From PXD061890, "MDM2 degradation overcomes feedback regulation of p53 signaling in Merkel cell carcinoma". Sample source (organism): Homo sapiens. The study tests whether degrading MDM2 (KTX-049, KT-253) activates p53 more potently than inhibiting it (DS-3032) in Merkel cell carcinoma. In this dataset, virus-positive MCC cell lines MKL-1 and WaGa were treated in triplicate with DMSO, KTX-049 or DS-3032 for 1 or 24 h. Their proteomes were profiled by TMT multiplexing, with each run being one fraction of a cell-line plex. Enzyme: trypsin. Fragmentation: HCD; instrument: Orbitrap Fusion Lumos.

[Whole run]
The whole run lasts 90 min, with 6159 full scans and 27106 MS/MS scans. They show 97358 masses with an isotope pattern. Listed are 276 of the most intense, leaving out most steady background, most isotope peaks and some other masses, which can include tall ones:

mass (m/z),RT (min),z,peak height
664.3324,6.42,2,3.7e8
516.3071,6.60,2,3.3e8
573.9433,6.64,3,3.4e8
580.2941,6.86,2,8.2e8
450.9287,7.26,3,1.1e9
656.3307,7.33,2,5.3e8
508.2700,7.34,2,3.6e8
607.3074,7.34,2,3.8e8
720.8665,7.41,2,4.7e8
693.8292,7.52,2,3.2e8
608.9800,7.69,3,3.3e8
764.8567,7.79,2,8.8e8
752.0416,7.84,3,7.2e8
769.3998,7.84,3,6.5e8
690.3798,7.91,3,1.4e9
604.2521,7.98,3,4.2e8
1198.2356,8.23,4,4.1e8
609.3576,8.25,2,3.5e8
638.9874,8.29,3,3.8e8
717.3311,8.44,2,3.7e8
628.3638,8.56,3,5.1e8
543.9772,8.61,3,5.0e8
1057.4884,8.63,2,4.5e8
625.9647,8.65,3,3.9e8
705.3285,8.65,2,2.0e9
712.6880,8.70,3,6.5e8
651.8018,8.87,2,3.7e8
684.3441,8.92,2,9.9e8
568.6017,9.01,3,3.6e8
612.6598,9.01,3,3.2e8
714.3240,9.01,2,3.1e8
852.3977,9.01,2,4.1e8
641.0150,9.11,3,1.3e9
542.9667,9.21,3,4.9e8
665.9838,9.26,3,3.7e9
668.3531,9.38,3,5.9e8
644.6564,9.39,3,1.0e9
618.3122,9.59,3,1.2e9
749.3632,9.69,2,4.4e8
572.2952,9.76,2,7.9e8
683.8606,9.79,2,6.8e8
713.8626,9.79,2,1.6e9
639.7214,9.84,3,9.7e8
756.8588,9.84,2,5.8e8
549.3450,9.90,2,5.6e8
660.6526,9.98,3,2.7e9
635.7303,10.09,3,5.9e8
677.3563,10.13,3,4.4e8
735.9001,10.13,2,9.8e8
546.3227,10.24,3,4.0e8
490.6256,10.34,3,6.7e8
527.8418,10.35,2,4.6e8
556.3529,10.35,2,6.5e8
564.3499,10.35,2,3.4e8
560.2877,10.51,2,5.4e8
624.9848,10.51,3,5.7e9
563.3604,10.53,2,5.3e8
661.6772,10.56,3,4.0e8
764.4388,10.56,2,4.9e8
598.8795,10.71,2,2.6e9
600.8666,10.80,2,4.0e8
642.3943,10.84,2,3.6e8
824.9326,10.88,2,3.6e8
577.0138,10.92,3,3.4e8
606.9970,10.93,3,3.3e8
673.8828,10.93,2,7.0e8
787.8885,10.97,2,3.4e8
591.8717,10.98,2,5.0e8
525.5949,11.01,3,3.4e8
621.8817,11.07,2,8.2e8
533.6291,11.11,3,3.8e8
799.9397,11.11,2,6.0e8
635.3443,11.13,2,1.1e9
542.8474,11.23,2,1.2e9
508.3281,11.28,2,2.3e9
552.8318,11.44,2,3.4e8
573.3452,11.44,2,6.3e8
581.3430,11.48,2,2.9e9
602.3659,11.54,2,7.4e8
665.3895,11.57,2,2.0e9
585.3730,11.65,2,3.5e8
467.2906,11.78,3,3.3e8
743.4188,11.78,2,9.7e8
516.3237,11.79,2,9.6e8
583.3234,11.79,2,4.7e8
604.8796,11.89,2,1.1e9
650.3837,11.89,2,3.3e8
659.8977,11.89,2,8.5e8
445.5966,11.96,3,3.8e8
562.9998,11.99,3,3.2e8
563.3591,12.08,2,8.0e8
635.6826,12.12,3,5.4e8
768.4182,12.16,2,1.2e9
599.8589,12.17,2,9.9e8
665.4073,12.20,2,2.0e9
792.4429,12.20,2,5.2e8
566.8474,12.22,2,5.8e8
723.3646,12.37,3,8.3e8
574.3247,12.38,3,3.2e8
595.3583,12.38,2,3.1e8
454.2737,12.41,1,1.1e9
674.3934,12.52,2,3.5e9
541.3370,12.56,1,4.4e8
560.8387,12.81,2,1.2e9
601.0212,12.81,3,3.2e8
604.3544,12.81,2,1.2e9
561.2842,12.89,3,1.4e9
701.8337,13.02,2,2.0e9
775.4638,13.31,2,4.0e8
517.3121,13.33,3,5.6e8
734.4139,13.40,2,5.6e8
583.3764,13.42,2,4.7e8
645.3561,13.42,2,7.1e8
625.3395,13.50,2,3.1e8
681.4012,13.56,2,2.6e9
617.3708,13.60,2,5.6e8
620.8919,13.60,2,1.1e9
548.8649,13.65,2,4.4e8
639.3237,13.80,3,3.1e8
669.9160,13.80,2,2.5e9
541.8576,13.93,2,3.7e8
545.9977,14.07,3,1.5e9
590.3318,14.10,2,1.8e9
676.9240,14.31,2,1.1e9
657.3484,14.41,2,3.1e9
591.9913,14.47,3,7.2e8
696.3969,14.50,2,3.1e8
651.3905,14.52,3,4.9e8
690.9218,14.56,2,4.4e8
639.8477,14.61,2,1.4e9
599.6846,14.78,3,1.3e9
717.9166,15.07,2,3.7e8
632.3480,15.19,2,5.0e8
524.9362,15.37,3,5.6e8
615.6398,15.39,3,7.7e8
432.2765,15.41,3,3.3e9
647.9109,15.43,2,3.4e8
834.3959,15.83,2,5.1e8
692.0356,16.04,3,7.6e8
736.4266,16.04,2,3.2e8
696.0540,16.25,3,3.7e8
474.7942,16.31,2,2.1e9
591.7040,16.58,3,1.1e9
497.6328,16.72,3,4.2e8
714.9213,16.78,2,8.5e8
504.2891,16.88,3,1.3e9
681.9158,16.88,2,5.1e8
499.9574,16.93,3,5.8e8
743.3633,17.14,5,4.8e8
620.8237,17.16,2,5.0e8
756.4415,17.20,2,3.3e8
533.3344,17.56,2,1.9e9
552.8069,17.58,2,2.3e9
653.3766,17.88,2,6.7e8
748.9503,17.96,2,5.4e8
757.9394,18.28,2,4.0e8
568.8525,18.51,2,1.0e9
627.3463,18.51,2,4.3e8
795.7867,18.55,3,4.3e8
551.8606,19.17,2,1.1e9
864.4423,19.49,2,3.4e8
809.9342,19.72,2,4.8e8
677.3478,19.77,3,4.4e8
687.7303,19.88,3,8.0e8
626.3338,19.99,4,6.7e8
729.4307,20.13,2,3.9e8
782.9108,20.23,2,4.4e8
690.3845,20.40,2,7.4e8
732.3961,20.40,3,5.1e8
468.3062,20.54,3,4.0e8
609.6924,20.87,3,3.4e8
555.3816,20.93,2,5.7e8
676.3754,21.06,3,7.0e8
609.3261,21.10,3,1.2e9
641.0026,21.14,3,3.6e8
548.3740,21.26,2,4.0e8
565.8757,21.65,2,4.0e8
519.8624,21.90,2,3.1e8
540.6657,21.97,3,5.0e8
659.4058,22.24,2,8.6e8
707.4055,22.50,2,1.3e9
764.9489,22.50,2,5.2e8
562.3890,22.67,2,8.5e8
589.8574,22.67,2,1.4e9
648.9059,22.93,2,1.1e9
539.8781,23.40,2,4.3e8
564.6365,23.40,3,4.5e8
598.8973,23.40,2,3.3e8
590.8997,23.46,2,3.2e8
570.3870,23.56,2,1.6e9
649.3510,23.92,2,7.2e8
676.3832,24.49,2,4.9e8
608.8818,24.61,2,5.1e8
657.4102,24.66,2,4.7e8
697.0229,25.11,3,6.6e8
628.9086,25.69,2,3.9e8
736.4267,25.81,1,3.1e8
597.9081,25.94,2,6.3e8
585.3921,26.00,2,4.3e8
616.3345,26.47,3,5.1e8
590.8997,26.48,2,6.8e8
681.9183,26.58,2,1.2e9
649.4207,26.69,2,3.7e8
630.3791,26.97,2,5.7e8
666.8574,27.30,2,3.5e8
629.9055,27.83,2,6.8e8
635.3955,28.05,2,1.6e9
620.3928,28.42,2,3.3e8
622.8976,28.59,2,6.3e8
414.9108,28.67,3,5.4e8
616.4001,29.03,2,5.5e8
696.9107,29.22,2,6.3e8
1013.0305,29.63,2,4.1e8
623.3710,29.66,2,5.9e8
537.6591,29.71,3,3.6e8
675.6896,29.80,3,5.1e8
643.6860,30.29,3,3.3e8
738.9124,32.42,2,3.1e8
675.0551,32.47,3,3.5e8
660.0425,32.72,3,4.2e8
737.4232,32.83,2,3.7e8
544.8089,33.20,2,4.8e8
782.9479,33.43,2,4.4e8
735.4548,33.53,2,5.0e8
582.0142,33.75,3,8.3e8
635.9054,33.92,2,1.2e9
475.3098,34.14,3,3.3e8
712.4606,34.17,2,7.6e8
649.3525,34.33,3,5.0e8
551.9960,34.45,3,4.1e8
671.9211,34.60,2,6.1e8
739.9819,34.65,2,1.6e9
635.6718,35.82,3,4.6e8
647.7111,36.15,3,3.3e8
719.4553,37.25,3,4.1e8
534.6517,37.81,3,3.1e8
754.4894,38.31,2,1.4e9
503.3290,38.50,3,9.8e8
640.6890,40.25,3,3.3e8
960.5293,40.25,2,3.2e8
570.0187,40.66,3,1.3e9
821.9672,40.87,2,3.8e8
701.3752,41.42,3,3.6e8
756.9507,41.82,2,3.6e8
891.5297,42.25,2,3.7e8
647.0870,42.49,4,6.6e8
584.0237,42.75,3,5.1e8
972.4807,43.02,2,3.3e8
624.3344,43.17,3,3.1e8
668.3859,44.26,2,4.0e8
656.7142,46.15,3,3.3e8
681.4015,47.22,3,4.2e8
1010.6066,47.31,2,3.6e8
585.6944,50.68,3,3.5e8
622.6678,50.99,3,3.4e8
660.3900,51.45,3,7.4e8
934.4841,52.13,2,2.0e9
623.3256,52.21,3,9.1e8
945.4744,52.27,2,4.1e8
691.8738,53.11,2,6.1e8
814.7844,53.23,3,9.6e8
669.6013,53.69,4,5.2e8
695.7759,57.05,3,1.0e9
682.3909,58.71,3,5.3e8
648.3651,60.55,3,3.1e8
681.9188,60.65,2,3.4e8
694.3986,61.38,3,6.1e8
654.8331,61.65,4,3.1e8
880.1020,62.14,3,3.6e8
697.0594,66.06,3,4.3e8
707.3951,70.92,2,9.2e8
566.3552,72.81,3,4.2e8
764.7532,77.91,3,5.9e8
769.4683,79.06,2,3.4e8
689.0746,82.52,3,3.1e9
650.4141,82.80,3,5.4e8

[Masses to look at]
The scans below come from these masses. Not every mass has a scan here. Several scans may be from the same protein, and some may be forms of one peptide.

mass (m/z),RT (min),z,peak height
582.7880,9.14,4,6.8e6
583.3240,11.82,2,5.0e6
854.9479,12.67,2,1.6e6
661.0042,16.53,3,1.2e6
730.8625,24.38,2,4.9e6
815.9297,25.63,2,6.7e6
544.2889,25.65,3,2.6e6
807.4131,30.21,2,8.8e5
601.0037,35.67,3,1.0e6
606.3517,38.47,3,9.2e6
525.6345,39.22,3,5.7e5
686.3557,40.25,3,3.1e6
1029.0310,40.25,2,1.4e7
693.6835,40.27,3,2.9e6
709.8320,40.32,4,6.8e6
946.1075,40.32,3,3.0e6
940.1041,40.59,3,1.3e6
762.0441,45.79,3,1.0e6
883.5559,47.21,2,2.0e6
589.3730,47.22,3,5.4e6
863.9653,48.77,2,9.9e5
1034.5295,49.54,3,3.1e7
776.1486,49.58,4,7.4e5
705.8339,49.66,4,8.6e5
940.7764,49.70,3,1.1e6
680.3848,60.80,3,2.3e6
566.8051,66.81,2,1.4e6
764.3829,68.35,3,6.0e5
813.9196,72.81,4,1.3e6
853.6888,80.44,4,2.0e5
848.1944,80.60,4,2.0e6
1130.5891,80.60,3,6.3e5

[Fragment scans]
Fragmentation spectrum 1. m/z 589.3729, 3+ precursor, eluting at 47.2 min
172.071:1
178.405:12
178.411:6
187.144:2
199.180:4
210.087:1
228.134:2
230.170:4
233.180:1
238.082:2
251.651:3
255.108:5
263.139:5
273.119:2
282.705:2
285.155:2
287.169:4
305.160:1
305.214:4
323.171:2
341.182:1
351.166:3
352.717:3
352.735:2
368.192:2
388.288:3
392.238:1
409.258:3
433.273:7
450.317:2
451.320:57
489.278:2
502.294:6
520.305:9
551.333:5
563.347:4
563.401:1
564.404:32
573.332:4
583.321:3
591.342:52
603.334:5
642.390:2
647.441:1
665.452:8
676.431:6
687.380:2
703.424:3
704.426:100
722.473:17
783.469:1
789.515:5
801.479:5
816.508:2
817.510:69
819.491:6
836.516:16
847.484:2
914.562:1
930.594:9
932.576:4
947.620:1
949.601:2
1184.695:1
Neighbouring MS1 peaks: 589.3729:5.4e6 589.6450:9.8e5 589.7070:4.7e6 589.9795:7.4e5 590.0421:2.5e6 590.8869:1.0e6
First choice: [TMTpro]-QSALLINGTLK[TMTpro] (prob. 0.99)
Source protein: SWI/SNF-related matrix-associated actin-dependent regulator of chromatin subfamily A member 2 (SMARCA2, P51531)
Matched peaks: internal NG at 172.071; internal IN at 228.134; internal NGT-H2O at 255.108; internal NGT at 273.119; y2++ at 282.705; internal ING at 285.155; cleaved tag at 305.214; y4-H2O++ at 352.735; b1+ at 433.273; y1+ at 451.320; b2-H2O+ at 502.294; b2+ at 520.305; a3+ at 563.347; y2+ at 564.404; b3-H2O+ at 573.332; b3+ at 591.342; y3-H2O+ at 647.441; y3+ at 665.452; a4+ at 676.431; b4+ at 704.426; y4+ at 722.473; a5+ at 789.515; b5+ at 817.510; y5-NH3+ at 819.491; y5+ at 836.516; b6+ at 930.594; y6-NH3+ at 932.576; y6+ at 949.601; b9-H2O+ at 1184.695

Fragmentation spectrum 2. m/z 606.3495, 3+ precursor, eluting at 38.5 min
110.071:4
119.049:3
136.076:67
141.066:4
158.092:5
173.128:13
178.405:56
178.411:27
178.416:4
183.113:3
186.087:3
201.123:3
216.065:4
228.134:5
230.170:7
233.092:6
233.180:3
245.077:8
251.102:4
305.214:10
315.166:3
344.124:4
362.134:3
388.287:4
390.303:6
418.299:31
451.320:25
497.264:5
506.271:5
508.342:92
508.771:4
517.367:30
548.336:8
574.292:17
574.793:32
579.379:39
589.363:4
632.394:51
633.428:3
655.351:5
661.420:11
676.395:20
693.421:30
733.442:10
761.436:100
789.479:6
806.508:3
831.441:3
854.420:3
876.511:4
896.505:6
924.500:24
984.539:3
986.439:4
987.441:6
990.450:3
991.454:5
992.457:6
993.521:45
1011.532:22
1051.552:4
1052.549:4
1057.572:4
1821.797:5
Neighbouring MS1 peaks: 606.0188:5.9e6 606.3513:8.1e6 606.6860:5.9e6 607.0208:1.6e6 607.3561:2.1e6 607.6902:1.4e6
First choice: [TMTpro]-LVDEYSLNAGK[TMTpro] (prob. 0.99)
Source protein: Hexokinase-1 (HK1, P19367)
Matched peaks: imm Y at 136.076; internal NA-CO at 158.092; internal SL-CO at 173.128; internal SL-H2O at 183.113; internal NA at 186.087; internal SL at 201.123; internal LN at 228.134; internal YS-H2O at 233.092; internal DE at 245.077; internal YS at 251.102; cleaved tag at 305.214; internal SLN at 315.166; a1+ at 390.303; b1+ at 418.299; y1+ at 451.320; y2+ at 508.342; b2+ at 517.367; y3+ at 579.379; b3+ at 632.394; y4-NH3+ at 676.395; y4+ at 693.421; a4+ at 733.442; b4+ at 761.436; y5-NH3+ at 789.479; y5+ at 806.508; y6-NH3+ at 876.511; a5+ at 896.505; b5+ at 924.500; b6-H2O+ at 993.521; b6+ at 1011.532

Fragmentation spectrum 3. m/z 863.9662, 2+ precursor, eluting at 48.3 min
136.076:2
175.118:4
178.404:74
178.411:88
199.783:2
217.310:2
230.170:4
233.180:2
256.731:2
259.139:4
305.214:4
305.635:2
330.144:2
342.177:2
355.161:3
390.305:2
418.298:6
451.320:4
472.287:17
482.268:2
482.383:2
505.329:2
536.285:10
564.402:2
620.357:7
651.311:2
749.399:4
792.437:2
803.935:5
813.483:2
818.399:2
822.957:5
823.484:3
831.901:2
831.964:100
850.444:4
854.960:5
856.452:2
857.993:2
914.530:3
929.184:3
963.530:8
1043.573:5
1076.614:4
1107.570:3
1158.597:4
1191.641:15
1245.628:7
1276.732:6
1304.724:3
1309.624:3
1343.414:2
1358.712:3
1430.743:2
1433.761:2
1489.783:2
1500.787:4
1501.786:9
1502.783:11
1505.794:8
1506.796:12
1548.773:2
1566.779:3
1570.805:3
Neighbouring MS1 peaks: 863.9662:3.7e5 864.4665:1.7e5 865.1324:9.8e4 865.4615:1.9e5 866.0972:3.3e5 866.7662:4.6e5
First choice: [TMTpro]-LSDETLIDIM[Oxidation]TR (prob. 0.99)
Source protein: Hexokinase-1 (HK1, P19367)
Matched peaks: y1+ at 175.118; y2-NH3+ at 259.139; cleaved tag at 305.214; a1+ at 390.305; b1+ at 418.298; y4-CH4SO+ at 472.287; b2+ at 505.329; y4+ at 536.285; b3+ at 620.357; y5+ at 651.311; b4+ at 749.399; y7-CH4SO+ at 813.483; parent-CH4SO++ at 831.964; b5+ at 850.444; parent-H2O++ at 854.960; y8-CH4SO+ at 914.530; b6+ at 963.530; y9-CH4SO+ at 1043.573; b7+ at 1076.614; y9+ at 1107.570; y10-CH4SO+ at 1158.597; b8+ at 1191.641; y11-CH4SO+ at 1245.628; a9+ at 1276.732; b9+ at 1304.724; y11+ at 1309.624; b10-H2O+ at 1433.761

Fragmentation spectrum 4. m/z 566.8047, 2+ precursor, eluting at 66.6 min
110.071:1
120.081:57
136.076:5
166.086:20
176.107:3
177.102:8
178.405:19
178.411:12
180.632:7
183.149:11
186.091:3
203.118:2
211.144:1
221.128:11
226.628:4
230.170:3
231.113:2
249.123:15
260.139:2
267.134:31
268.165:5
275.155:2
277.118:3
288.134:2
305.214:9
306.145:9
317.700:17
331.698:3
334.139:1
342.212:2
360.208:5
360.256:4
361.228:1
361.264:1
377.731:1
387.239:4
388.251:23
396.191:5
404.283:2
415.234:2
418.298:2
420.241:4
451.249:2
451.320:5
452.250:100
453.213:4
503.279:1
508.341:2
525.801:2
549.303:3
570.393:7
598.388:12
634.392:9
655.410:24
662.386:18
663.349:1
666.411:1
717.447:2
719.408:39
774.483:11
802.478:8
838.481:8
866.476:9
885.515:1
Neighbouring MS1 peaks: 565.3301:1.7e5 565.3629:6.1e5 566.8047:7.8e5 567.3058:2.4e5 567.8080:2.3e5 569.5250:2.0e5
First choice: [TMTpro]-M[Oxidation]PLGFTF (prob. 0.99)
Source protein: Hexokinase-1 (HK1, P19367)
Matched peaks: imm F at 120.081; y1+ at 166.086; internal PL-CO at 183.149; internal PL at 211.144; y2-H2O+ at 249.123; y2+ at 267.134; internal PLG at 268.165; internal GFT-H2O at 288.134; cleaved tag at 305.214; internal GFT at 306.145; y3-H2O+ at 396.191; internal PLGF at 415.234; b1+ at 452.250; y4-H2O+ at 453.213; b2+ at 549.303; b3-CH4SO+ at 598.388; a3+ at 634.392; b4-CH4SO+ at 655.410; b3+ at 662.386; y6-H2O+ at 663.349; b4+ at 719.408; b5-CH4SO+ at 802.478; a5+ at 838.481; b5+ at 866.476

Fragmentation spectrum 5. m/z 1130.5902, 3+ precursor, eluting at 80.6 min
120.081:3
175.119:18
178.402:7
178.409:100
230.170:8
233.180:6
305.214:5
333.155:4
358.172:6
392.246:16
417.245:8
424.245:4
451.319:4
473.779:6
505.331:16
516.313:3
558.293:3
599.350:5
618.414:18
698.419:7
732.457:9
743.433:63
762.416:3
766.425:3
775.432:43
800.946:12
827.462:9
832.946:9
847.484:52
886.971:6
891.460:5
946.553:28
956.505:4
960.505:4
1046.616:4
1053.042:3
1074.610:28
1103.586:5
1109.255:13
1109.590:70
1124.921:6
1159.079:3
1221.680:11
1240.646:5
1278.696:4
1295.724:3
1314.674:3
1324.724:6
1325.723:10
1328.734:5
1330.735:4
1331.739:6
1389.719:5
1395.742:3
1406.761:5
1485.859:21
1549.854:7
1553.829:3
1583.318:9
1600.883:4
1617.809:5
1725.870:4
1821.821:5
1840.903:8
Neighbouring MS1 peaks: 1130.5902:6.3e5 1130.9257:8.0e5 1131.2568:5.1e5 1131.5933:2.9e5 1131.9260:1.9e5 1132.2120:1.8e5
First choice: [TMTpro]-SLLNDVQFGQFGDDPK[TMTpro]EEVM[Oxidation]VLER (prob. 0.99)
Source protein: Cyclin-K (CCNK, O75909)
Matched peaks: imm F at 120.081; y1+ at 175.119; cleaved tag at 305.214; internal QFG at 333.155; b1+ at 392.246; y3+ at 417.245; b2+ at 505.331; y4+ at 516.313; y5-CH4SO+ at 599.350; b3+ at 618.414; y6-CH4SO+ at 698.419; b4+ at 732.457; y10-CH4SO++ at 743.433; y6+ at 762.416; y10-H2O++ at 766.425; y10++ at 775.432; y11-CH4SO++ at 800.946; y7-CH4SO+ at 827.462; y11++ at 832.946; b5+ at 847.484; y7+ at 891.460; b6+ at 946.553; y8-CH4SO+ at 956.505; a7+ at 1046.616; b7+ at 1074.610; parent-CH4SO+++ at 1109.255; parent-NH3+++ at 1124.921; b8+ at 1221.680; b9+ at 1278.696; b18++ at 1314.674; b10+ at 1406.761; y10-CH4SO+ at 1485.859; y10+ at 1549.854; b11+ at 1553.829; y11-CH4SO+ at 1600.883; b13+ at 1725.870; b14+ at 1840.903

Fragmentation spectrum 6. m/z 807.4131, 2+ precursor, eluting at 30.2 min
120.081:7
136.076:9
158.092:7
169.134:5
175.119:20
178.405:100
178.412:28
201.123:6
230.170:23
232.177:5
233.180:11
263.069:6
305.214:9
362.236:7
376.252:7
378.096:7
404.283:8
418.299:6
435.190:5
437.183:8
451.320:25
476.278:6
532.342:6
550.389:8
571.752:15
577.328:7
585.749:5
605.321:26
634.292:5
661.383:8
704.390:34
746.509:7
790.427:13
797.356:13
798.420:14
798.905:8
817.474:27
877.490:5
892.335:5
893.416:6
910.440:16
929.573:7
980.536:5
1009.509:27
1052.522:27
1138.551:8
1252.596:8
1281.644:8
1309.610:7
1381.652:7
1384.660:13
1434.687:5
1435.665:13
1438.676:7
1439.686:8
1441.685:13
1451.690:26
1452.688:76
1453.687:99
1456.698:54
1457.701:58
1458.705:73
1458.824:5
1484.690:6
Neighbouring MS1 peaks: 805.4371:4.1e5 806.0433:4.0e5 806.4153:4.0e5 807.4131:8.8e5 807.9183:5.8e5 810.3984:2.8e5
First choice: [TMTpro]-GNEVLYN[Ammonia-loss]GFTGR (prob. 0.70)
Source protein: DNA-directed RNA polymerase II subunit RPB2 (POLR2B, P30876), if the peptide is right
Matched peaks: imm F at 120.081; imm Y at 136.076; y1-NH3+ at 158.092; y1+ at 175.119; cleaved tag at 305.214; b1+ at 362.236; b2+ at 476.278; a3+ at 577.328; b3+ at 605.321; y6+ at 634.292; b4+ at 704.390; y7+ at 797.356; parent-NH3++ at 798.905; b5+ at 817.474; y8-NH3+ at 893.416; y8+ at 910.440; b6+ at 980.536; y9+ at 1009.509; y10+ at 1138.551; y11+ at 1252.596; b9+ at 1281.644

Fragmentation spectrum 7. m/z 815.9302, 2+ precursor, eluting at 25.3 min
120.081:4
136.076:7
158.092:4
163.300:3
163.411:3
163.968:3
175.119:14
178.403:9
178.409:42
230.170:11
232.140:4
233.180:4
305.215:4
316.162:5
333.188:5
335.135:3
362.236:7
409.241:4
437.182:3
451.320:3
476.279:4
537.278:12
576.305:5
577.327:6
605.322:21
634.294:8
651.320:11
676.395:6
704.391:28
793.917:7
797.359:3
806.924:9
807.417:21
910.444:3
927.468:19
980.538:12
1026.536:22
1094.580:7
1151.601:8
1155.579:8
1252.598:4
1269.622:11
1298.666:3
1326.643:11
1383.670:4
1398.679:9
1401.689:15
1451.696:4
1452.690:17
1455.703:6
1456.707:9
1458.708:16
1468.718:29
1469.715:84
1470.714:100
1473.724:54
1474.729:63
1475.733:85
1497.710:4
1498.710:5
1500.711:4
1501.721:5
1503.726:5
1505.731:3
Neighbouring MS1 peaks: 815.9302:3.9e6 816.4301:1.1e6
First choice: [TMTpro]-GNEVLYNGFTGR (prob. 0.99)
Source protein: DNA-directed RNA polymerase II subunit RPB2 (POLR2B, P30876)
Matched peaks: imm F at 120.081; imm Y at 136.076; y1-NH3+ at 158.092; y1+ at 175.119; y2+ at 232.140; cleaved tag at 305.215; y3-NH3+ at 316.162; y3+ at 333.188; internal YNG at 335.135; b1+ at 362.236; b2+ at 476.279; y5+ at 537.278; a3+ at 577.327; b3+ at 605.322; y6-NH3+ at 634.294; y6+ at 651.320; a4+ at 676.395; b4+ at 704.391; y7-NH3+ at 797.359; parent-H2O++ at 806.924; parent-NH3++ at 807.417; y8-NH3+ at 910.444; y8+ at 927.468; b6+ at 980.538; y9+ at 1026.536; b7+ at 1094.580; b8+ at 1151.601; y10+ at 1155.579; y11-NH3+ at 1252.598; y11+ at 1269.622; b9+ at 1298.666

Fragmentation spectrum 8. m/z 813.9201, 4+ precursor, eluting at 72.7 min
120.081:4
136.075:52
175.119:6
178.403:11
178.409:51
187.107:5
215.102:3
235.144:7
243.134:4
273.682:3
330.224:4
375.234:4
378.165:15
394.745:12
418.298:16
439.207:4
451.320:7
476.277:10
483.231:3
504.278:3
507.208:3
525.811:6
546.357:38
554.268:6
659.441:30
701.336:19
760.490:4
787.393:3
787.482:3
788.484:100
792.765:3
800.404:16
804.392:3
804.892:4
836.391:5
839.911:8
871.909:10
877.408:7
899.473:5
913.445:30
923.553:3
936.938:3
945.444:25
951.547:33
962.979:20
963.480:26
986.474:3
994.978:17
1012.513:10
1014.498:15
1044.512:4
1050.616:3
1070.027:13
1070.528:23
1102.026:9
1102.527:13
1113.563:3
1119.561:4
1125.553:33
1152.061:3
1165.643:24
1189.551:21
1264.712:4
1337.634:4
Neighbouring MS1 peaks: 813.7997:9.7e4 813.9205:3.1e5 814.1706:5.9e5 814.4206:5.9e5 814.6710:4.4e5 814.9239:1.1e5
First choice: [TMTpro]-LQLEYVDVVFANRPDPNTPM[Oxidation]EETVR (prob. 0.99)
Source protein: Voltage-gated potassium channel subunit beta-2 (KCNAB2, Q13303)
Matched peaks: imm F at 120.081; imm Y at 136.075; y1+ at 175.119; internal VD-CO at 187.107; internal VD at 215.102; internal LE at 243.134; y3+ at 375.234; internal YVD at 378.165; b1+ at 418.298; y7++ at 439.207; internal NRPD at 483.231; y4+ at 504.278; internal EYVD at 507.208; b2+ at 546.357; b3+ at 659.441; a4+ at 760.490; b4+ at 788.484; y14-CH4SO++ at 804.392; y14-CH4SO++ iso1 at 804.892; y14++ at 836.391; y15-CH4SO++ at 839.911; y15++ at 871.909; y7+ at 877.408; y16-CH4SO++ at 913.445; a5+ at 923.553; y16-NH3++ at 936.938; y16++ at 945.444; b5+ at 951.547; y17-CH4SO++ at 962.979; y17-CH4SO++ iso1 at 963.480; y17++ at 994.978; y18-CH4SO++ at 1012.513; y18++ at 1044.512; b6+ at 1050.616; y19-CH4SO++ at 1070.027; y19-CH4SO++ iso1 at 1070.528; y19++ at 1102.026; y19++ iso1 at 1102.527; y10-CH4SO+ at 1125.553; b7+ at 1165.643; y10+ at 1189.551; b8+ at 1264.712; y12-CH4SO+ at 1337.634

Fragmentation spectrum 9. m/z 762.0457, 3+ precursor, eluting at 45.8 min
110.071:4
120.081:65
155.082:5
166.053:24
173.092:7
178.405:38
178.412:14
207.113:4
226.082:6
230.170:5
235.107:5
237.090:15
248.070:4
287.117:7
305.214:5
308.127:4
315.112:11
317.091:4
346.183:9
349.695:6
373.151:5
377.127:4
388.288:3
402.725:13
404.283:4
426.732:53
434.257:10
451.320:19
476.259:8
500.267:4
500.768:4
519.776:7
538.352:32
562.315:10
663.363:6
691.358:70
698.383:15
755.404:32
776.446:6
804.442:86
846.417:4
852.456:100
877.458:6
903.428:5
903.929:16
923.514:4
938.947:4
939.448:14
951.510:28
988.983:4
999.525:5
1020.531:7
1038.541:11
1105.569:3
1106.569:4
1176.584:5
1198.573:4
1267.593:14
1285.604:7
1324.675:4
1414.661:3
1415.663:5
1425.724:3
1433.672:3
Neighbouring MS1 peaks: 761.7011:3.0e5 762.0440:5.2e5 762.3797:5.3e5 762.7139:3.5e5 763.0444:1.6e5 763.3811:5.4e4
First choice: [TMTpro]-EQELFSC[Carbamidomethyl]SFPGC[Carbamidomethyl]SK[TMTpro] (prob. 0.99)
Source protein: Zinc finger X-linked protein ZXDA (ZXDA, P98168) (or a close relative)
Matched peaks: imm F at 120.081; internal PG at 155.082; internal FS-CO at 207.113; internal FS at 235.107; internal SC[Carbamidomethyl] at 248.070; cleaved tag at 305.214; internal PGC[Carbamidomethyl] at 315.112; y3++ at 349.695; y5++ at 426.732; b1+ at 434.257; y1+ at 451.320; y6++ at 500.267; y6++ iso1 at 500.768; y2+ at 538.352; b2+ at 562.315; a3+ at 663.363; b3+ at 691.358; y3+ at 698.383; y4+ at 755.404; a4+ at 776.446; b4+ at 804.442; y5+ at 852.456; a5+ at 923.514; b5+ at 951.510; y6+ at 999.525; b6-H2O+ at 1020.531; b6+ at 1038.541; b7+ at 1198.573; b8-H2O+ at 1267.593; b8+ at 1285.604; b9-H2O+ at 1414.661; b9-H2O+ iso1 at 1415.663

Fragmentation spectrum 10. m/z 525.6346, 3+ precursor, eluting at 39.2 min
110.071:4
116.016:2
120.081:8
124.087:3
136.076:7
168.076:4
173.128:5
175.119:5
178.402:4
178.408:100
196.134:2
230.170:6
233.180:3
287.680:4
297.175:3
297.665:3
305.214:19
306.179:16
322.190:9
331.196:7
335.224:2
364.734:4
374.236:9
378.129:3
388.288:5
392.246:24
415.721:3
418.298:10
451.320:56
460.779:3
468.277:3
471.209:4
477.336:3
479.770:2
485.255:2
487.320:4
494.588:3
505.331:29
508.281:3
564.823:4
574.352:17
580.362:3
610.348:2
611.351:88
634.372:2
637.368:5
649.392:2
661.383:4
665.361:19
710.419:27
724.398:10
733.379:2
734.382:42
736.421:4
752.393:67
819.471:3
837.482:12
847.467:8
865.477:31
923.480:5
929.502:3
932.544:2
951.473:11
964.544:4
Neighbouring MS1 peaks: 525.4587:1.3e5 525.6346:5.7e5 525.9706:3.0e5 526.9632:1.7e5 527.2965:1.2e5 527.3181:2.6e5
First choice: [TMTpro]-SLC[Carbamidomethyl]SLVC[Carbamidomethyl]K[TMTpro] (prob. 0.99)
Source protein: FGGY carbohydrate kinase domain-containing protein (FGGY, Q96C11)
Matched peaks: y2-NH3++ at 297.665; cleaved tag at 305.214; y2++ at 306.179; b1+ at 392.246; y1+ at 451.320; a2+ at 477.336; b2-H2O+ at 487.320; b2+ at 505.331; y2+ at 611.351; a3+ at 637.368; b3+ at 665.361; y3+ at 710.419; a4+ at 724.398; b4-H2O+ at 734.382; b4+ at 752.393; a5+ at 837.482; b5-H2O+ at 847.467; b5+ at 865.477; b6+ at 964.544

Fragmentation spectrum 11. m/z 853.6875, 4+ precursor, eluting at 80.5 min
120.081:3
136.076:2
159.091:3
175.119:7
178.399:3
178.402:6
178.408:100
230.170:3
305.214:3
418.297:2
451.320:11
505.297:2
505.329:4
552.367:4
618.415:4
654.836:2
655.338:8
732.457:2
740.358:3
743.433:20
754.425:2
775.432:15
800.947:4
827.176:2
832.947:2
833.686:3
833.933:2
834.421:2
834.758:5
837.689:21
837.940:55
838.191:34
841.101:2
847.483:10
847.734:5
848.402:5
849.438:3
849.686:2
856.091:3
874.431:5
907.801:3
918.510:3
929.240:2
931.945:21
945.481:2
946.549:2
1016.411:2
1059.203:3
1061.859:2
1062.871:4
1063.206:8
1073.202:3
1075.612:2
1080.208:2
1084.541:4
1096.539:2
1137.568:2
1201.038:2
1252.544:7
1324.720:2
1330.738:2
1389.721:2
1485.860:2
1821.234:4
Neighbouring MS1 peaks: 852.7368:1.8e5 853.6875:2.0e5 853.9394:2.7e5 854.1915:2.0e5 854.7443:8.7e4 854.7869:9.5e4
First choice: [TMTpro]-SLLNDVQFGQFGDDPK[TMTpro]EEVM[Oxidation]VLER and a sodium ion in place of a proton (+21.982 Da), position not fixed by the fragments (prob. 0.40)
Source protein: Cyclin-K (CCNK, O75909), if the peptide is right
Matched peaks: imm F at 120.081; y1+ at 175.119; cleaved tag at 305.214; b2+ at 505.329; b3+ at 618.415; b4+ at 732.457; y10-CH4SO++ at 743.433; y10++ at 775.432; y11-CH4SO++ at 800.947; y11++ at 832.947; parent-CH4SO++++ at 837.689; parent-CH4SO++++ iso1 at 837.940; parent-CH4SO++++ iso2 at 838.191; b5+ at 847.483; parent-NH3++++ at 849.438; parent-NH3++++ iso1 at 849.686; y7-NH3+ at 874.431; b6+ at 946.549; b10-NH3+ at 1389.721; y10-CH4SO+ at 1485.860

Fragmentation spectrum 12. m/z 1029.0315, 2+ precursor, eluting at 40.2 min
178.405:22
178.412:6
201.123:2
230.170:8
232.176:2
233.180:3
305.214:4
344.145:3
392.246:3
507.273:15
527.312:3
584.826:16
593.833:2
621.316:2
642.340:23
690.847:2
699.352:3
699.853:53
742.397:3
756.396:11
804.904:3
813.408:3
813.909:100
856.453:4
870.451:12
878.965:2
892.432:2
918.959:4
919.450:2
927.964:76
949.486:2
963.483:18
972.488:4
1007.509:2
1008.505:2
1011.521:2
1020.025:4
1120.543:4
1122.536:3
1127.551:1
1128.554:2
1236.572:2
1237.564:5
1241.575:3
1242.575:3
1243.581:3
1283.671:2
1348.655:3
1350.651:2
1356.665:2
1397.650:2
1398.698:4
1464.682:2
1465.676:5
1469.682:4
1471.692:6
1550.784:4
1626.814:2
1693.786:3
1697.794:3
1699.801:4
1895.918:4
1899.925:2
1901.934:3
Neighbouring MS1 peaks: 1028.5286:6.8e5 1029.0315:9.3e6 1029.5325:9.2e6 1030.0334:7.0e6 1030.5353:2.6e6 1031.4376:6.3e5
First choice: [TMTpro]-SDNK[TMTpro]DDDIDIDAI (prob. 0.99)
Source protein: Eukaryotic translation initiation factor 5 (EIF5, P55010)
Matched peaks: cleaved tag at 305.214; internal DDI at 344.145; b1+ at 392.246; b2+ at 507.273; b3+ at 621.316; b6++ at 642.340; b7-H2O++ at 690.847; b7++ at 699.853; b8++ at 756.396; b9-H2O++ at 804.904; b9++ at 813.909; b10++ at 870.451; b11-H2O++ at 918.959; b11-NH3++ at 919.450; b11++ at 927.964; b12++ at 963.483; parent-H2O++ at 1020.025; b6+ at 1283.671; b7+ at 1398.698; y11+ at 1550.784; b9+ at 1626.814

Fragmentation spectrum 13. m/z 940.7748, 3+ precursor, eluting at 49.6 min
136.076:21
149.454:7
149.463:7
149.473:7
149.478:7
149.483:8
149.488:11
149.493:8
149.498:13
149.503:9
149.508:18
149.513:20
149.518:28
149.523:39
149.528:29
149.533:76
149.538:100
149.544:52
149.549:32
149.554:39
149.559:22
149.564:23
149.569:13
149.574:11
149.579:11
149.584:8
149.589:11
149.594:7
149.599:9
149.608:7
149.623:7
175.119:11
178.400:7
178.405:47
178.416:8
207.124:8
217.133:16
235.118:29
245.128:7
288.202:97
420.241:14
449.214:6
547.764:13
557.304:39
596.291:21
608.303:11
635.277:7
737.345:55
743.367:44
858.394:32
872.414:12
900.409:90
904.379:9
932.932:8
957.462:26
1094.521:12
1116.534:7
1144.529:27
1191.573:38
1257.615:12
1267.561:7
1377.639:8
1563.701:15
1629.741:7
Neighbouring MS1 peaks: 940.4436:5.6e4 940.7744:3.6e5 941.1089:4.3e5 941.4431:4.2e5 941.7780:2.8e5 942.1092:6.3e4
First choice: [TMTpro]-DGMEYPFIGEGEPHVDGEPGDLR (prob. 0.99)
Source protein: DnaJ homolog subfamily B member 11 (DNAJB11, Q9UBS4)
Matched peaks: imm Y at 136.076; y1+ at 175.119; internal PH-CO at 207.124; internal PF-CO at 217.133; internal PH at 235.118; internal PF at 245.128; y2+ at 288.202; b1+ at 420.241; internal PHVD at 449.214; y10++ at 547.764; y5+ at 557.304; y11++ at 596.291; b3+ at 608.303; internal PHVDGE at 635.277; b4+ at 737.345; y7+ at 743.367; y8+ at 858.394; a5+ at 872.414; b5+ at 900.409; y9+ at 957.462; y10+ at 1094.521; a7+ at 1116.534; b7+ at 1144.529; y11+ at 1191.573; b8+ at 1257.615; y13+ at 1377.639; y15+ at 1563.701; b12+ at 1629.741

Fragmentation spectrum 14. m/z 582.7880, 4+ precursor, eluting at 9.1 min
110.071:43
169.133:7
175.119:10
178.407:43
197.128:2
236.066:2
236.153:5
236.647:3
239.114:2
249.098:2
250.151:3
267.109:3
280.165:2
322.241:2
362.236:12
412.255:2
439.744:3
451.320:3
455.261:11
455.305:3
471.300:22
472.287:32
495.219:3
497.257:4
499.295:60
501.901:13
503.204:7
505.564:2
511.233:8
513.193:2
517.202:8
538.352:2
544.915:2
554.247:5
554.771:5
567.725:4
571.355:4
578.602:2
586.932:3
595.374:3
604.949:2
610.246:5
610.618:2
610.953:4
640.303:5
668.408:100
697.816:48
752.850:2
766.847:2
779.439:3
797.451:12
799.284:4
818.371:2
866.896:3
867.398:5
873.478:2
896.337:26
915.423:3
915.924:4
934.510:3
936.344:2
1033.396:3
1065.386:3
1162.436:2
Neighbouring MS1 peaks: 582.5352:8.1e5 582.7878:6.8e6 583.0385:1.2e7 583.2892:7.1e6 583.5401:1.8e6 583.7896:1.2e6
First choice: [TMTpro]-GHPPGQDDGGGDHEPVPSLR (prob. 0.99)
Source protein: Protein FAM8A1 (FAM8A1, Q9UBU6)
Matched peaks: imm H at 110.071; internal PV-CO at 169.133; y1+ at 175.119; internal PV at 197.128; y4++ at 236.647; internal HE-CO at 239.114; internal HE-H2O at 249.098; b2++ at 250.151; internal HE at 267.109; b1+ at 362.236; b6++ at 439.744; y4-NH3+ at 455.261; a2+ at 471.300; y4+ at 472.287; internal PPGQD at 495.219; b7++ at 497.257; b2+ at 499.295; b13+++ at 511.233; internal PGQDD at 513.193; b14+++ at 554.247; b8++ at 554.771; y5+ at 571.355; internal PPGQDD at 610.246; y18+++ at 610.618; y18+++ iso1 at 610.953; b11++ at 640.303; y6+ at 668.408; b12++ at 697.816; y7-H2O+ at 779.439; y7+ at 797.451; y16++ at 818.371; y17++ at 866.896; y17++ iso1 at 867.398; y18++ at 915.423; y18++ iso1 at 915.924; y8+ at 934.510

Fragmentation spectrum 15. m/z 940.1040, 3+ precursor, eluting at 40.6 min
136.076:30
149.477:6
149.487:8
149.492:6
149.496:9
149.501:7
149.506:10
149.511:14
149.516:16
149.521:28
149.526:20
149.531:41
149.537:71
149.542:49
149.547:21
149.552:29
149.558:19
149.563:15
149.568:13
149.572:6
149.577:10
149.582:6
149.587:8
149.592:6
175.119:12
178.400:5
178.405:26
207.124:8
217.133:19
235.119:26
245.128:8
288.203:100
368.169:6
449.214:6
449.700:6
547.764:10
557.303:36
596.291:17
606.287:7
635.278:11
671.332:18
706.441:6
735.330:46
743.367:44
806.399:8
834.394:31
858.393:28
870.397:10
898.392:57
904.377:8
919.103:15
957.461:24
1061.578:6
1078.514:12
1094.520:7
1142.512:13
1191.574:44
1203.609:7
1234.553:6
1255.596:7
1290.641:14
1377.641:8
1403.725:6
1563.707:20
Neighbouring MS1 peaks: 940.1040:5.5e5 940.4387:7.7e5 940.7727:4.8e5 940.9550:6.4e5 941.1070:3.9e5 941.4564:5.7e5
Against scan 13, this peptide measures about 2.01 Da lighter. Shared peaks include scan 13's y8+, y9+, y10+, y10++, y11+, y11++, y13+ and y15+. Shifted by that mass: that scan's b3+ to 606.287, b4+ to 735.330, b5+ to 898.392, b7+ to 1142.512, b8+ to 1255.596.
First choice: [TMTpro]-D[Dehydrated]GM[Oxidation]EYPFIGEGEPHVDGEPGDLR (prob. 0.85)
Source protein: DnaJ homolog subfamily B member 11 (DNAJB11, Q9UBS4)
Matched peaks: imm Y at 136.076; y1+ at 175.119; internal PH-CO at 207.124; internal PF-CO at 217.133; internal PH at 235.119; internal PF at 245.128; y2+ at 288.203; internal PHVD at 449.214; y10++ at 547.764; y5+ at 557.303; y11++ at 596.291; b3+ at 606.287; internal PHVDGE at 635.278; b4-CH4SO+ at 671.332; b4+ at 735.330; y7+ at 743.367; b5-CH4SO+ at 834.394; y8+ at 858.393; a5+ at 870.397; b5+ at 898.392; y9+ at 957.461; b7-CH4SO+ at 1078.514; y10+ at 1094.520; b7+ at 1142.512; y11+ at 1191.574; b8+ at 1255.596; y13+ at 1377.641; y15+ at 1563.707

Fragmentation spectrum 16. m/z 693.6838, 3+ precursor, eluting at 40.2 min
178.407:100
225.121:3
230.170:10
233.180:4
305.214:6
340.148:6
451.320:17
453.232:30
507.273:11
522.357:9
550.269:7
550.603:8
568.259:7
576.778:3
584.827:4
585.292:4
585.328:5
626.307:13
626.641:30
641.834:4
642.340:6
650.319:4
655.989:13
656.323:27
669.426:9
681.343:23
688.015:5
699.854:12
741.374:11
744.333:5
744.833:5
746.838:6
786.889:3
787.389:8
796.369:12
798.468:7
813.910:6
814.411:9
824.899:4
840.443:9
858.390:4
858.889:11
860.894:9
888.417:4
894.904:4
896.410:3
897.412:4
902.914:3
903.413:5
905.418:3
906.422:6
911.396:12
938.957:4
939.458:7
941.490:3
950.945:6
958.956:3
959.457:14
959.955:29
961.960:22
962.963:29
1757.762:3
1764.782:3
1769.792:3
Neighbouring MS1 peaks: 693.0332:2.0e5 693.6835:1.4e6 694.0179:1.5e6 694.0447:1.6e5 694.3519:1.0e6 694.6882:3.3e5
Against scan 12, this peptide measures about 21.98 Da heavier. The peaks in common include scan 12's b2+, b6++, b7++ and b9++. Shifted by that mass, divided by the ion's charge: that scan's b11++ to 938.957.
First choice: [TMTpro]-SDNK[TMTpro]DDDIDIDAI plus a sodium ion in place of a proton (+21.982 Da), site not determined (prob. 0.90)
Source protein: Eukaryotic translation initiation factor 5 (EIF5, P55010)
Matched peaks: cleaved tag at 305.214; y3+ at 340.148; y4+ at 453.232; b2+ at 507.273; y5+ at 568.259; b5++ at 584.827; b5++ iso1 at 585.328; b6++ at 642.340; y6+ at 681.343; parent-NH3+++ at 688.015; b7++ at 699.854; y11++ at 786.889; y7+ at 796.369; b9++ at 813.910; b9++ iso1 at 814.411; y8+ at 911.396; b11++ at 938.957; b11++ iso1 at 939.458

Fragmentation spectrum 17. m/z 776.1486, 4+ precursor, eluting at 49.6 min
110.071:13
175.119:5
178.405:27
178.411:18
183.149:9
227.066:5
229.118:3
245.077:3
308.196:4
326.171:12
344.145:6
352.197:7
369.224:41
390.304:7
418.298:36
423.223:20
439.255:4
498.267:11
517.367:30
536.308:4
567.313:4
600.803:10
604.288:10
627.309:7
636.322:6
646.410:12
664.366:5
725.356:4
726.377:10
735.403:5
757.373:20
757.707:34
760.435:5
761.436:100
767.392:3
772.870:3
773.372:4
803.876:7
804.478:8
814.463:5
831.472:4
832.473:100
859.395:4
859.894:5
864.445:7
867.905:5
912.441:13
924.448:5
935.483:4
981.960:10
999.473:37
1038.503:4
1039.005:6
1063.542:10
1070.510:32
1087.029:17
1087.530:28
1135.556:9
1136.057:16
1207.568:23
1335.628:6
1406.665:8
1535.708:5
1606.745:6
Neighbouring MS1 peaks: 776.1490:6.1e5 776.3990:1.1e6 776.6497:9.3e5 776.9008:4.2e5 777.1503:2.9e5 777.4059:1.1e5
First choice: [TMTpro]-IVEDAPPIDLQAEAQHASGEVEEPPR (prob. 0.99)
Source protein: DNA-directed RNA polymerase II subunit RPB2 (POLR2B, P30876)
Matched peaks: imm H at 110.071; y1+ at 175.119; internal ED-H2O at 227.066; internal VE at 229.118; internal ED at 245.077; internal PPI at 308.196; internal PID at 326.171; internal VED at 344.145; y3-NH3+ at 352.197; y3+ at 369.224; a1+ at 390.304; b1+ at 418.298; internal PPID at 423.223; internal PIDL at 439.255; y4+ at 498.267; b2+ at 517.367; internal PPIDL at 536.308; internal PIDLQ at 567.313; y11++ at 604.288; y5+ at 627.309; b3+ at 646.410; internal PPIDLQ at 664.366; y6+ at 726.377; y21+++ at 757.373; y21+++ iso1 at 757.707; b4+ at 761.436; y15++ at 803.876; a5+ at 804.478; b5-H2O+ at 814.463; b5+ at 832.473; y16-NH3++ at 859.395; y16-NH3++ iso1 at 859.894; y16++ at 867.905; y8+ at 912.441; y17++ at 924.448; y18++ at 981.960; y9+ at 999.473; y19++ at 1038.503; y19++ iso1 at 1039.005; y10+ at 1070.510; y20++ at 1087.029; y20++ iso1 at 1087.530; y21++ at 1135.556; y21++ iso1 at 1136.057; y11+ at 1207.568; y12+ at 1335.628; y13+ at 1406.665; y14+ at 1535.708; y15+ at 1606.745

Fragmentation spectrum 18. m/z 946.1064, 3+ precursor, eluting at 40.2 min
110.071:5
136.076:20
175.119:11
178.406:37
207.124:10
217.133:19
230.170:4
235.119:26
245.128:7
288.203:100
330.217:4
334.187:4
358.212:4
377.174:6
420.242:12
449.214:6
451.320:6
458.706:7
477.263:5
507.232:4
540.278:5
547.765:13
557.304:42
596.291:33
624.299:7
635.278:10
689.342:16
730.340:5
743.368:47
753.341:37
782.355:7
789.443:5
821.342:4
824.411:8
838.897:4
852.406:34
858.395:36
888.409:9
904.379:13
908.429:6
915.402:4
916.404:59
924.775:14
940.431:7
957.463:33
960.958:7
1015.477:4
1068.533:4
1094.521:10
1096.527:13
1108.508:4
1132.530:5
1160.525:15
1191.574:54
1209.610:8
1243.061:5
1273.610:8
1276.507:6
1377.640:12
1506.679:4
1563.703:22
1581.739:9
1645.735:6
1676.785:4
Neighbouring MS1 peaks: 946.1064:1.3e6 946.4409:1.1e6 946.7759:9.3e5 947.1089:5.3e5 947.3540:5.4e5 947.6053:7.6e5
Against scan 13, this peptide measures about 15.99 Da heavier. The peaks in common include scan 13's y8+, y9+, y10+, y10++, y11+, y11++, y13+ and y15+. Shifted by that mass: that scan's b3+ to 624.299, b4+ to 753.341, b5+ to 916.404, b7+ to 1160.525, b8+ to 1273.610.
First choice: [TMTpro]-DGM[Oxidation]EYPFIGEGEPHVDGEPGDLR (prob. 0.99)
Source protein: DnaJ homolog subfamily B member 11 (DNAJB11, Q9UBS4)
Matched peaks: imm H at 110.071; imm Y at 136.076; y1+ at 175.119; internal PH-CO at 207.124; internal PF-CO at 217.133; internal PH at 235.119; internal PF at 245.128; y2+ at 288.203; internal PHV at 334.187; internal PFI at 358.212; b1+ at 420.242; internal PHVD at 449.214; b2+ at 477.263; y5-NH3+ at 540.278; y10++ at 547.765; y5+ at 557.304; y11++ at 596.291; b3+ at 624.299; internal PHVDGE at 635.278; b4-CH4SO+ at 689.342; y7+ at 743.368; b4+ at 753.341; y15++ at 782.355; y16++ at 838.897; b5-CH4SO+ at 852.406; y8+ at 858.395; a5+ at 888.409; b5+ at 916.404; parent-CH4SO+++ at 924.775; b14++ at 940.431; y9+ at 957.463; y18++ at 960.958; y10+ at 1094.521; b7-CH4SO+ at 1096.527; a7+ at 1132.530; b7+ at 1160.525; y11+ at 1191.574; b8-CH4SO+ at 1209.610; b8+ at 1273.610; y13+ at 1377.640; y14+ at 1506.679; y15+ at 1563.703; b12-CH4SO+ at 1581.739; b12+ at 1645.735; y16+ at 1676.785

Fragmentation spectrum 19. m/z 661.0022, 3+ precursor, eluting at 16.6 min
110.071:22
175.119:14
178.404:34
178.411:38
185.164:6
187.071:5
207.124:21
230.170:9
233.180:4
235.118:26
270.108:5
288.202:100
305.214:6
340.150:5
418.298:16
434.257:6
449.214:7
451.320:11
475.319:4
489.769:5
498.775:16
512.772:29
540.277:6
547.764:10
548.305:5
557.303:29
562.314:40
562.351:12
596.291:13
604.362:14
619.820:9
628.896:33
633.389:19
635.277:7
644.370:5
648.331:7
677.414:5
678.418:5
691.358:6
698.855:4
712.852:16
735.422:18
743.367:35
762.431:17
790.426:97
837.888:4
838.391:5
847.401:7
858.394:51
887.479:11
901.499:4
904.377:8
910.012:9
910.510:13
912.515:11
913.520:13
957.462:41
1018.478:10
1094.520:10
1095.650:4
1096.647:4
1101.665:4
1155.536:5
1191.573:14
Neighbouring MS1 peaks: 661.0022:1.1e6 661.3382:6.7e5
Relative to scan 13, the neutral mass is about 839.32 Da lighter. The peaks in common include that scan's y5+, y7+, y8+, y9+, y10+, y10++, y11+ and y11++. Moved by the same mass: scan 13's b8+ to 418.298 (b1+ here), b12+ to 790.426 (b5+ here).
First choice: [TMTpro]-IGEGEPHVDGEPGDLR (prob. 0.99)
Source protein: DnaJ homolog subfamily B member 11 (DNAJB11, Q9UBS4)
Matched peaks: imm H at 110.071; y1+ at 175.119; internal GE at 187.071; internal PH-CO at 207.124; internal PH at 235.118; internal PGD at 270.108; y2+ at 288.202; cleaved tag at 305.214; b1+ at 418.298; internal PHVD at 449.214; b2+ at 475.319; b7++ at 512.772; y5-NH3+ at 540.277; y10++ at 547.764; y5+ at 557.303; y11++ at 596.291; b3+ at 604.362; b9++ at 619.820; internal PHVDGE at 635.277; b10++ at 648.331; b11++ at 712.852; y7+ at 743.367; a5+ at 762.431; b5+ at 790.426; b14-H2O++ at 838.391; b14++ at 847.401; y8+ at 858.394; b6+ at 887.479; y9+ at 957.462; y10+ at 1094.520; y11+ at 1191.573

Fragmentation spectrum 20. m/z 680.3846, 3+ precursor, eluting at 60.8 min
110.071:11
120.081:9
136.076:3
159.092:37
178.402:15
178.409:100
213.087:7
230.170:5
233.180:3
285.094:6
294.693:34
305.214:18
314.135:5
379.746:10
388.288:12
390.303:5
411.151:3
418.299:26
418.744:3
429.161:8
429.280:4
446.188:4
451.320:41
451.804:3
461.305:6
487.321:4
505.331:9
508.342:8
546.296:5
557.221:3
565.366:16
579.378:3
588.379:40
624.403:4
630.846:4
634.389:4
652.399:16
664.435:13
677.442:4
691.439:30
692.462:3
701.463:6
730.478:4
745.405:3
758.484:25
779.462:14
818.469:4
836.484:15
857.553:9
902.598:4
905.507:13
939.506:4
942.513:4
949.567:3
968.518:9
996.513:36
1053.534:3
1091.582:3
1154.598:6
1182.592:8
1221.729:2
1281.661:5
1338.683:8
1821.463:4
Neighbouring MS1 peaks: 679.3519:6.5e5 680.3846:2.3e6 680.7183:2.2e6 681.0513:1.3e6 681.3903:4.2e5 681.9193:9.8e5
First choice: [TMTpro]-IFVN[Deamidated]GC[Carbamidomethyl]WVGIHK[TMTpro] (prob. 0.99)
Source protein: DNA-directed RNA polymerase II subunit RPB2 (POLR2B, P30876)
Matched peaks: imm H at 110.071; imm F at 120.081; imm W at 159.092; y2++ at 294.693; cleaved tag at 305.214; y4++ at 379.746; a1+ at 390.303; b1+ at 418.299; y5++ at 429.280; internal C[Carbamidomethyl]WV at 446.188; y1+ at 451.320; b2+ at 565.366; y2+ at 588.379; y8++ at 630.846; b3+ at 664.435; y3+ at 701.463; y4+ at 758.484; b4+ at 779.462; b5-H2O+ at 818.469; b5+ at 836.484; y5+ at 857.553; a6+ at 968.518; b6+ at 996.513; a7+ at 1154.598; b7+ at 1182.592; b8+ at 1281.661; b9+ at 1338.683

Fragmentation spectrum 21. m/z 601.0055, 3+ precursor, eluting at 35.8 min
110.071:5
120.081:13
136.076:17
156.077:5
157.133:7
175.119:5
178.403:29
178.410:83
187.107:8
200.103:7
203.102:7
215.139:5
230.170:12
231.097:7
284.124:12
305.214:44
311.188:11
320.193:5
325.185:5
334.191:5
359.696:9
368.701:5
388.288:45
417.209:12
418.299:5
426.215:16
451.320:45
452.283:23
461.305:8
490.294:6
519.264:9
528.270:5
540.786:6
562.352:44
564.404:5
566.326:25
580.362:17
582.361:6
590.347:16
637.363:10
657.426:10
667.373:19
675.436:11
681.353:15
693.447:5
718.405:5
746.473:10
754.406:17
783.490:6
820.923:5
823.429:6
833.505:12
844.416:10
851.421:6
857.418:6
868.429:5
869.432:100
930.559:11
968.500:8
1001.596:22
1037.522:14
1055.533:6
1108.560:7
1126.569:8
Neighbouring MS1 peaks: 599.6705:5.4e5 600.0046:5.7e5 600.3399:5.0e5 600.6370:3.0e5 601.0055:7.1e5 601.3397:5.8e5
First choice: [TMTpro]-FNTSDVSAIE[Dehydrated]K[TMTpro] (prob. 0.70); [TMTpro]-FNTSDVS[Dehydrated]AIEK[TMTpro] (prob. 0.05)
The site of the modification is ambiguous.
Source protein: Hexokinase-1 (HK1, P19367), if the peptide is right
Matched peaks (first sequence): imm F at 120.081; internal VS at 187.107; cleaved tag at 305.214; y1+ at 451.320; b1+ at 452.283; y2+ at 562.352; b2+ at 566.326; y3-H2O+ at 657.426; b3+ at 667.373; y3+ at 675.436; y4+ at 746.473; b4+ at 754.406; y5+ at 833.505; b5-H2O+ at 851.421; b5+ at 869.432; b6+ at 968.500; b7-H2O+ at 1037.522; b7+ at 1055.533; b8-H2O+ at 1108.560; b8+ at 1126.569

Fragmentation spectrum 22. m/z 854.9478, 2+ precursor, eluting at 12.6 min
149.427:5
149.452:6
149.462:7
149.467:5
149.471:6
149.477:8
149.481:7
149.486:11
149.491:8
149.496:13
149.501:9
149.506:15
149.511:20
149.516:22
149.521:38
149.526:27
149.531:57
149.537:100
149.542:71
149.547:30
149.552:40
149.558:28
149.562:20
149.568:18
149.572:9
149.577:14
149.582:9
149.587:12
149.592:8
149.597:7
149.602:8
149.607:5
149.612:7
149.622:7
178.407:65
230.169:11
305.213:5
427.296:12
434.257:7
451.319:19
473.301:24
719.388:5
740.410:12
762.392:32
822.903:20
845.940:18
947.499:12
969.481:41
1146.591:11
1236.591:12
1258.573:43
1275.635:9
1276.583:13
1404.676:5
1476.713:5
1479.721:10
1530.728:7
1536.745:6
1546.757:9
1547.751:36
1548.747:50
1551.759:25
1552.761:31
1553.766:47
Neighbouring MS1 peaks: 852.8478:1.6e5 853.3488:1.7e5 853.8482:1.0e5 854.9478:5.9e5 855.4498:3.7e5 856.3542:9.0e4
First choice: [TMTpro]-EEGVIDSSDK[TMTpro] with a sodium ion in place of a proton (+21.982 Da) (unlocalised) (prob. 0.40)
Source protein: Eukaryotic translation initiation factor 5 (EIF5, P55010), if the peptide is right
Matched peaks: cleaved tag at 305.213; b1+ at 434.257; y1+ at 451.319; b4+ at 719.388; y4+ at 740.410; parent-H2O++ at 845.940; b6+ at 969.481; y8+ at 1146.591; b9+ at 1258.573; y9+ at 1275.635

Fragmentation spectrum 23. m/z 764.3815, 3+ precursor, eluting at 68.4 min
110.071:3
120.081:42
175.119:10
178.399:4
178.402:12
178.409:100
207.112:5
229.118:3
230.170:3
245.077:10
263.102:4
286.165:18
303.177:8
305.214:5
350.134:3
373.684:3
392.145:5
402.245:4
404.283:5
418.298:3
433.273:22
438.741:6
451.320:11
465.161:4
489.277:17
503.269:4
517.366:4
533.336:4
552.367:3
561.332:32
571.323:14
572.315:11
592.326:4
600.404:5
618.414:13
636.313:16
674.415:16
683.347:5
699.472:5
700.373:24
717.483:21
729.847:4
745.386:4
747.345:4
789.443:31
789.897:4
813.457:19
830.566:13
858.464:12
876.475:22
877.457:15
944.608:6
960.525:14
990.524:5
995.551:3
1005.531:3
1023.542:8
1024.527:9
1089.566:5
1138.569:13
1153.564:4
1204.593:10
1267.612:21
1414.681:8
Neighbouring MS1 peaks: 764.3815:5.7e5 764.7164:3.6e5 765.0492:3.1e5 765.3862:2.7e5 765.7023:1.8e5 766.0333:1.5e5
First choice: [TMTpro]-QQLDSFDEFIQM[Oxidation]SVQR (prob. 0.99)
Source protein: DNA-directed RNA polymerase II subunit RPB2 (POLR2B, P30876)
Matched peaks: imm F at 120.081; y1+ at 175.119; internal LD at 229.118; internal DE at 245.077; internal FD at 263.102; y2+ at 303.177; cleaved tag at 305.214; internal DSF at 350.134; y6-H2O++ at 373.684; internal FDE at 392.145; y3+ at 402.245; b1+ at 433.273; internal DSFD at 465.161; y4+ at 489.277; a2+ at 533.336; b2+ at 561.332; y5-CH4SO+ at 572.315; y5+ at 636.313; b3+ at 674.415; y6-CH4SO+ at 700.373; y6-NH3+ at 747.345; b4+ at 789.443; y7-CH4SO+ at 813.457; b5-H2O+ at 858.464; b5+ at 876.475; y7+ at 877.457; y8-CH4SO+ at 960.525; a6+ at 995.551; b6-H2O+ at 1005.531; b6+ at 1023.542; y8+ at 1024.527; y9-CH4SO+ at 1089.566; b7+ at 1138.569; y9+ at 1153.564; y10-CH4SO+ at 1204.593; b8+ at 1267.612; b9+ at 1414.681

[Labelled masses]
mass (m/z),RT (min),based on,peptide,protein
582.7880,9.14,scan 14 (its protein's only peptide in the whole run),[TMTpro]-GHPPGQDDGGGDHEPVPSLR,FAM8A1 (rests on one peptide)
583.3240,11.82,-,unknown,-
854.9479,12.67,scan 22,[TMTpro]-EEGVIDSSDK[TMTpro] with a sodium ion in place of a proton (+21.982 Da) (unlocalised) (only a guess),"EIF5, if the peptide is right"
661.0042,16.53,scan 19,[TMTpro]-IGEGEPHVDGEPGDLR,DNAJB11
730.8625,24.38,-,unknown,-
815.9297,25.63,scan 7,[TMTpro]-GNEVLYNGFTGR,POLR2B
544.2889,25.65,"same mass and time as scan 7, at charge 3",[TMTpro]-GNEVLYNGFTGR,POLR2B
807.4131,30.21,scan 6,[TMTpro]-GNEVLYN[Ammonia-loss]GFTGR (uncertain),"POLR2B, if the peptide is right"
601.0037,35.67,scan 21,[TMTpro]-FNTSDVSAIE[Dehydrated]K[TMTpro] (uncertain),"HK1, if the peptide is right"
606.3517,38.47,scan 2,[TMTpro]-LVDEYSLNAGK[TMTpro],HK1
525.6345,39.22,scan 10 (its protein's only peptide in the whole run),[TMTpro]-SLC[Carbamidomethyl]SLVC[Carbamidomethyl]K[TMTpro],FGGY (rests on one peptide)
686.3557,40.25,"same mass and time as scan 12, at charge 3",[TMTpro]-SDNK[TMTpro]DDDIDIDAI,EIF5
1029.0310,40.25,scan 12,[TMTpro]-SDNK[TMTpro]DDDIDIDAI,EIF5
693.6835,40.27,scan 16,"[TMTpro]-SDNK[TMTpro]DDDIDIDAI plus a sodium ion in place of a proton (+21.982 Da), site not determined",EIF5
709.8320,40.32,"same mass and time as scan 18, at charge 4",[TMTpro]-DGM[Oxidation]EYPFIGEGEPHVDGEPGDLR,DNAJB11
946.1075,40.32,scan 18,[TMTpro]-DGM[Oxidation]EYPFIGEGEPHVDGEPGDLR,DNAJB11
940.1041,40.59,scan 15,[TMTpro]-D[Dehydrated]GM[Oxidation]EYPFIGEGEPHVDGEPGDLR,DNAJB11
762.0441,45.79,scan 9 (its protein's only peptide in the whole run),[TMTpro]-EQELFSC[Carbamidomethyl]SFPGC[Carbamidomethyl]SK[TMTpro],ZXDA (or a close relative) (rests on one peptide)
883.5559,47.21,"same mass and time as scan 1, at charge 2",[TMTpro]-QSALLINGTLK[TMTpro],SMARCA2
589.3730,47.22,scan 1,[TMTpro]-QSALLINGTLK[TMTpro],SMARCA2
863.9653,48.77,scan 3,[TMTpro]-LSDETLIDIM[Oxidation]TR,HK1
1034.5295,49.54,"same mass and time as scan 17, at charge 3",[TMTpro]-IVEDAPPIDLQAEAQHASGEVEEPPR,POLR2B
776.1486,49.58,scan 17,[TMTpro]-IVEDAPPIDLQAEAQHASGEVEEPPR,POLR2B
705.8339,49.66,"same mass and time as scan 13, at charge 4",[TMTpro]-DGMEYPFIGEGEPHVDGEPGDLR,DNAJB11
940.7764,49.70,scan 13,[TMTpro]-DGMEYPFIGEGEPHVDGEPGDLR,DNAJB11
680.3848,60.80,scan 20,[TMTpro]-IFVN[Deamidated]GC[Carbamidomethyl]WVGIHK[TMTpro],POLR2B
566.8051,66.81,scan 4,[TMTpro]-M[Oxidation]PLGFTF,HK1
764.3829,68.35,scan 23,[TMTpro]-QQLDSFDEFIQM[Oxidation]SVQR,POLR2B
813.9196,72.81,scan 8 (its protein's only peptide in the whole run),[TMTpro]-LQLEYVDVVFANRPDPNTPM[Oxidation]EETVR,KCNAB2 (rests on one peptide)
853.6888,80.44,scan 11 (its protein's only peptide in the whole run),"[TMTpro]-SLLNDVQFGQFGDDPK[TMTpro]EEVM[Oxidation]VLER plus a sodium ion in place of a proton (+21.982 Da), site not determined (only a guess)","CCNK, if the peptide is right (rests on one peptide)"
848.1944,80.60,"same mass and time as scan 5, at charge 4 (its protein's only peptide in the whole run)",[TMTpro]-SLLNDVQFGQFGDDPK[TMTpro]EEVM[Oxidation]VLER,CCNK (rests on one peptide)
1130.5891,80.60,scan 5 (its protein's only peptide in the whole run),[TMTpro]-SLLNDVQFGQFGDDPK[TMTpro]EEVM[Oxidation]VLER,CCNK (rests on one peptide)

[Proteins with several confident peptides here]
- Scans 2, 3 and 4: 3 peptides of Hexokinase-1 (HK1, P19367). These scans cover residues 31-42, 596-602 and 728-738 of its 917 residues. Scan 21 may belong here too.
- Scans 7, 17, 20 and 23: 4 peptides of DNA-directed RNA polymerase II subunit RPB2 (POLR2B, P30876). These scans cover residues 42-83, 567-578 and 1024-1035 of its 1174 residues. Scan 6 may belong here too.
- Scans 13, 15, 18 and 19: 2 peptides of DnaJ homolog subfamily B member 11 (DNAJB11, Q9UBS4). These scans cover residues 218-240 of its 358 residues.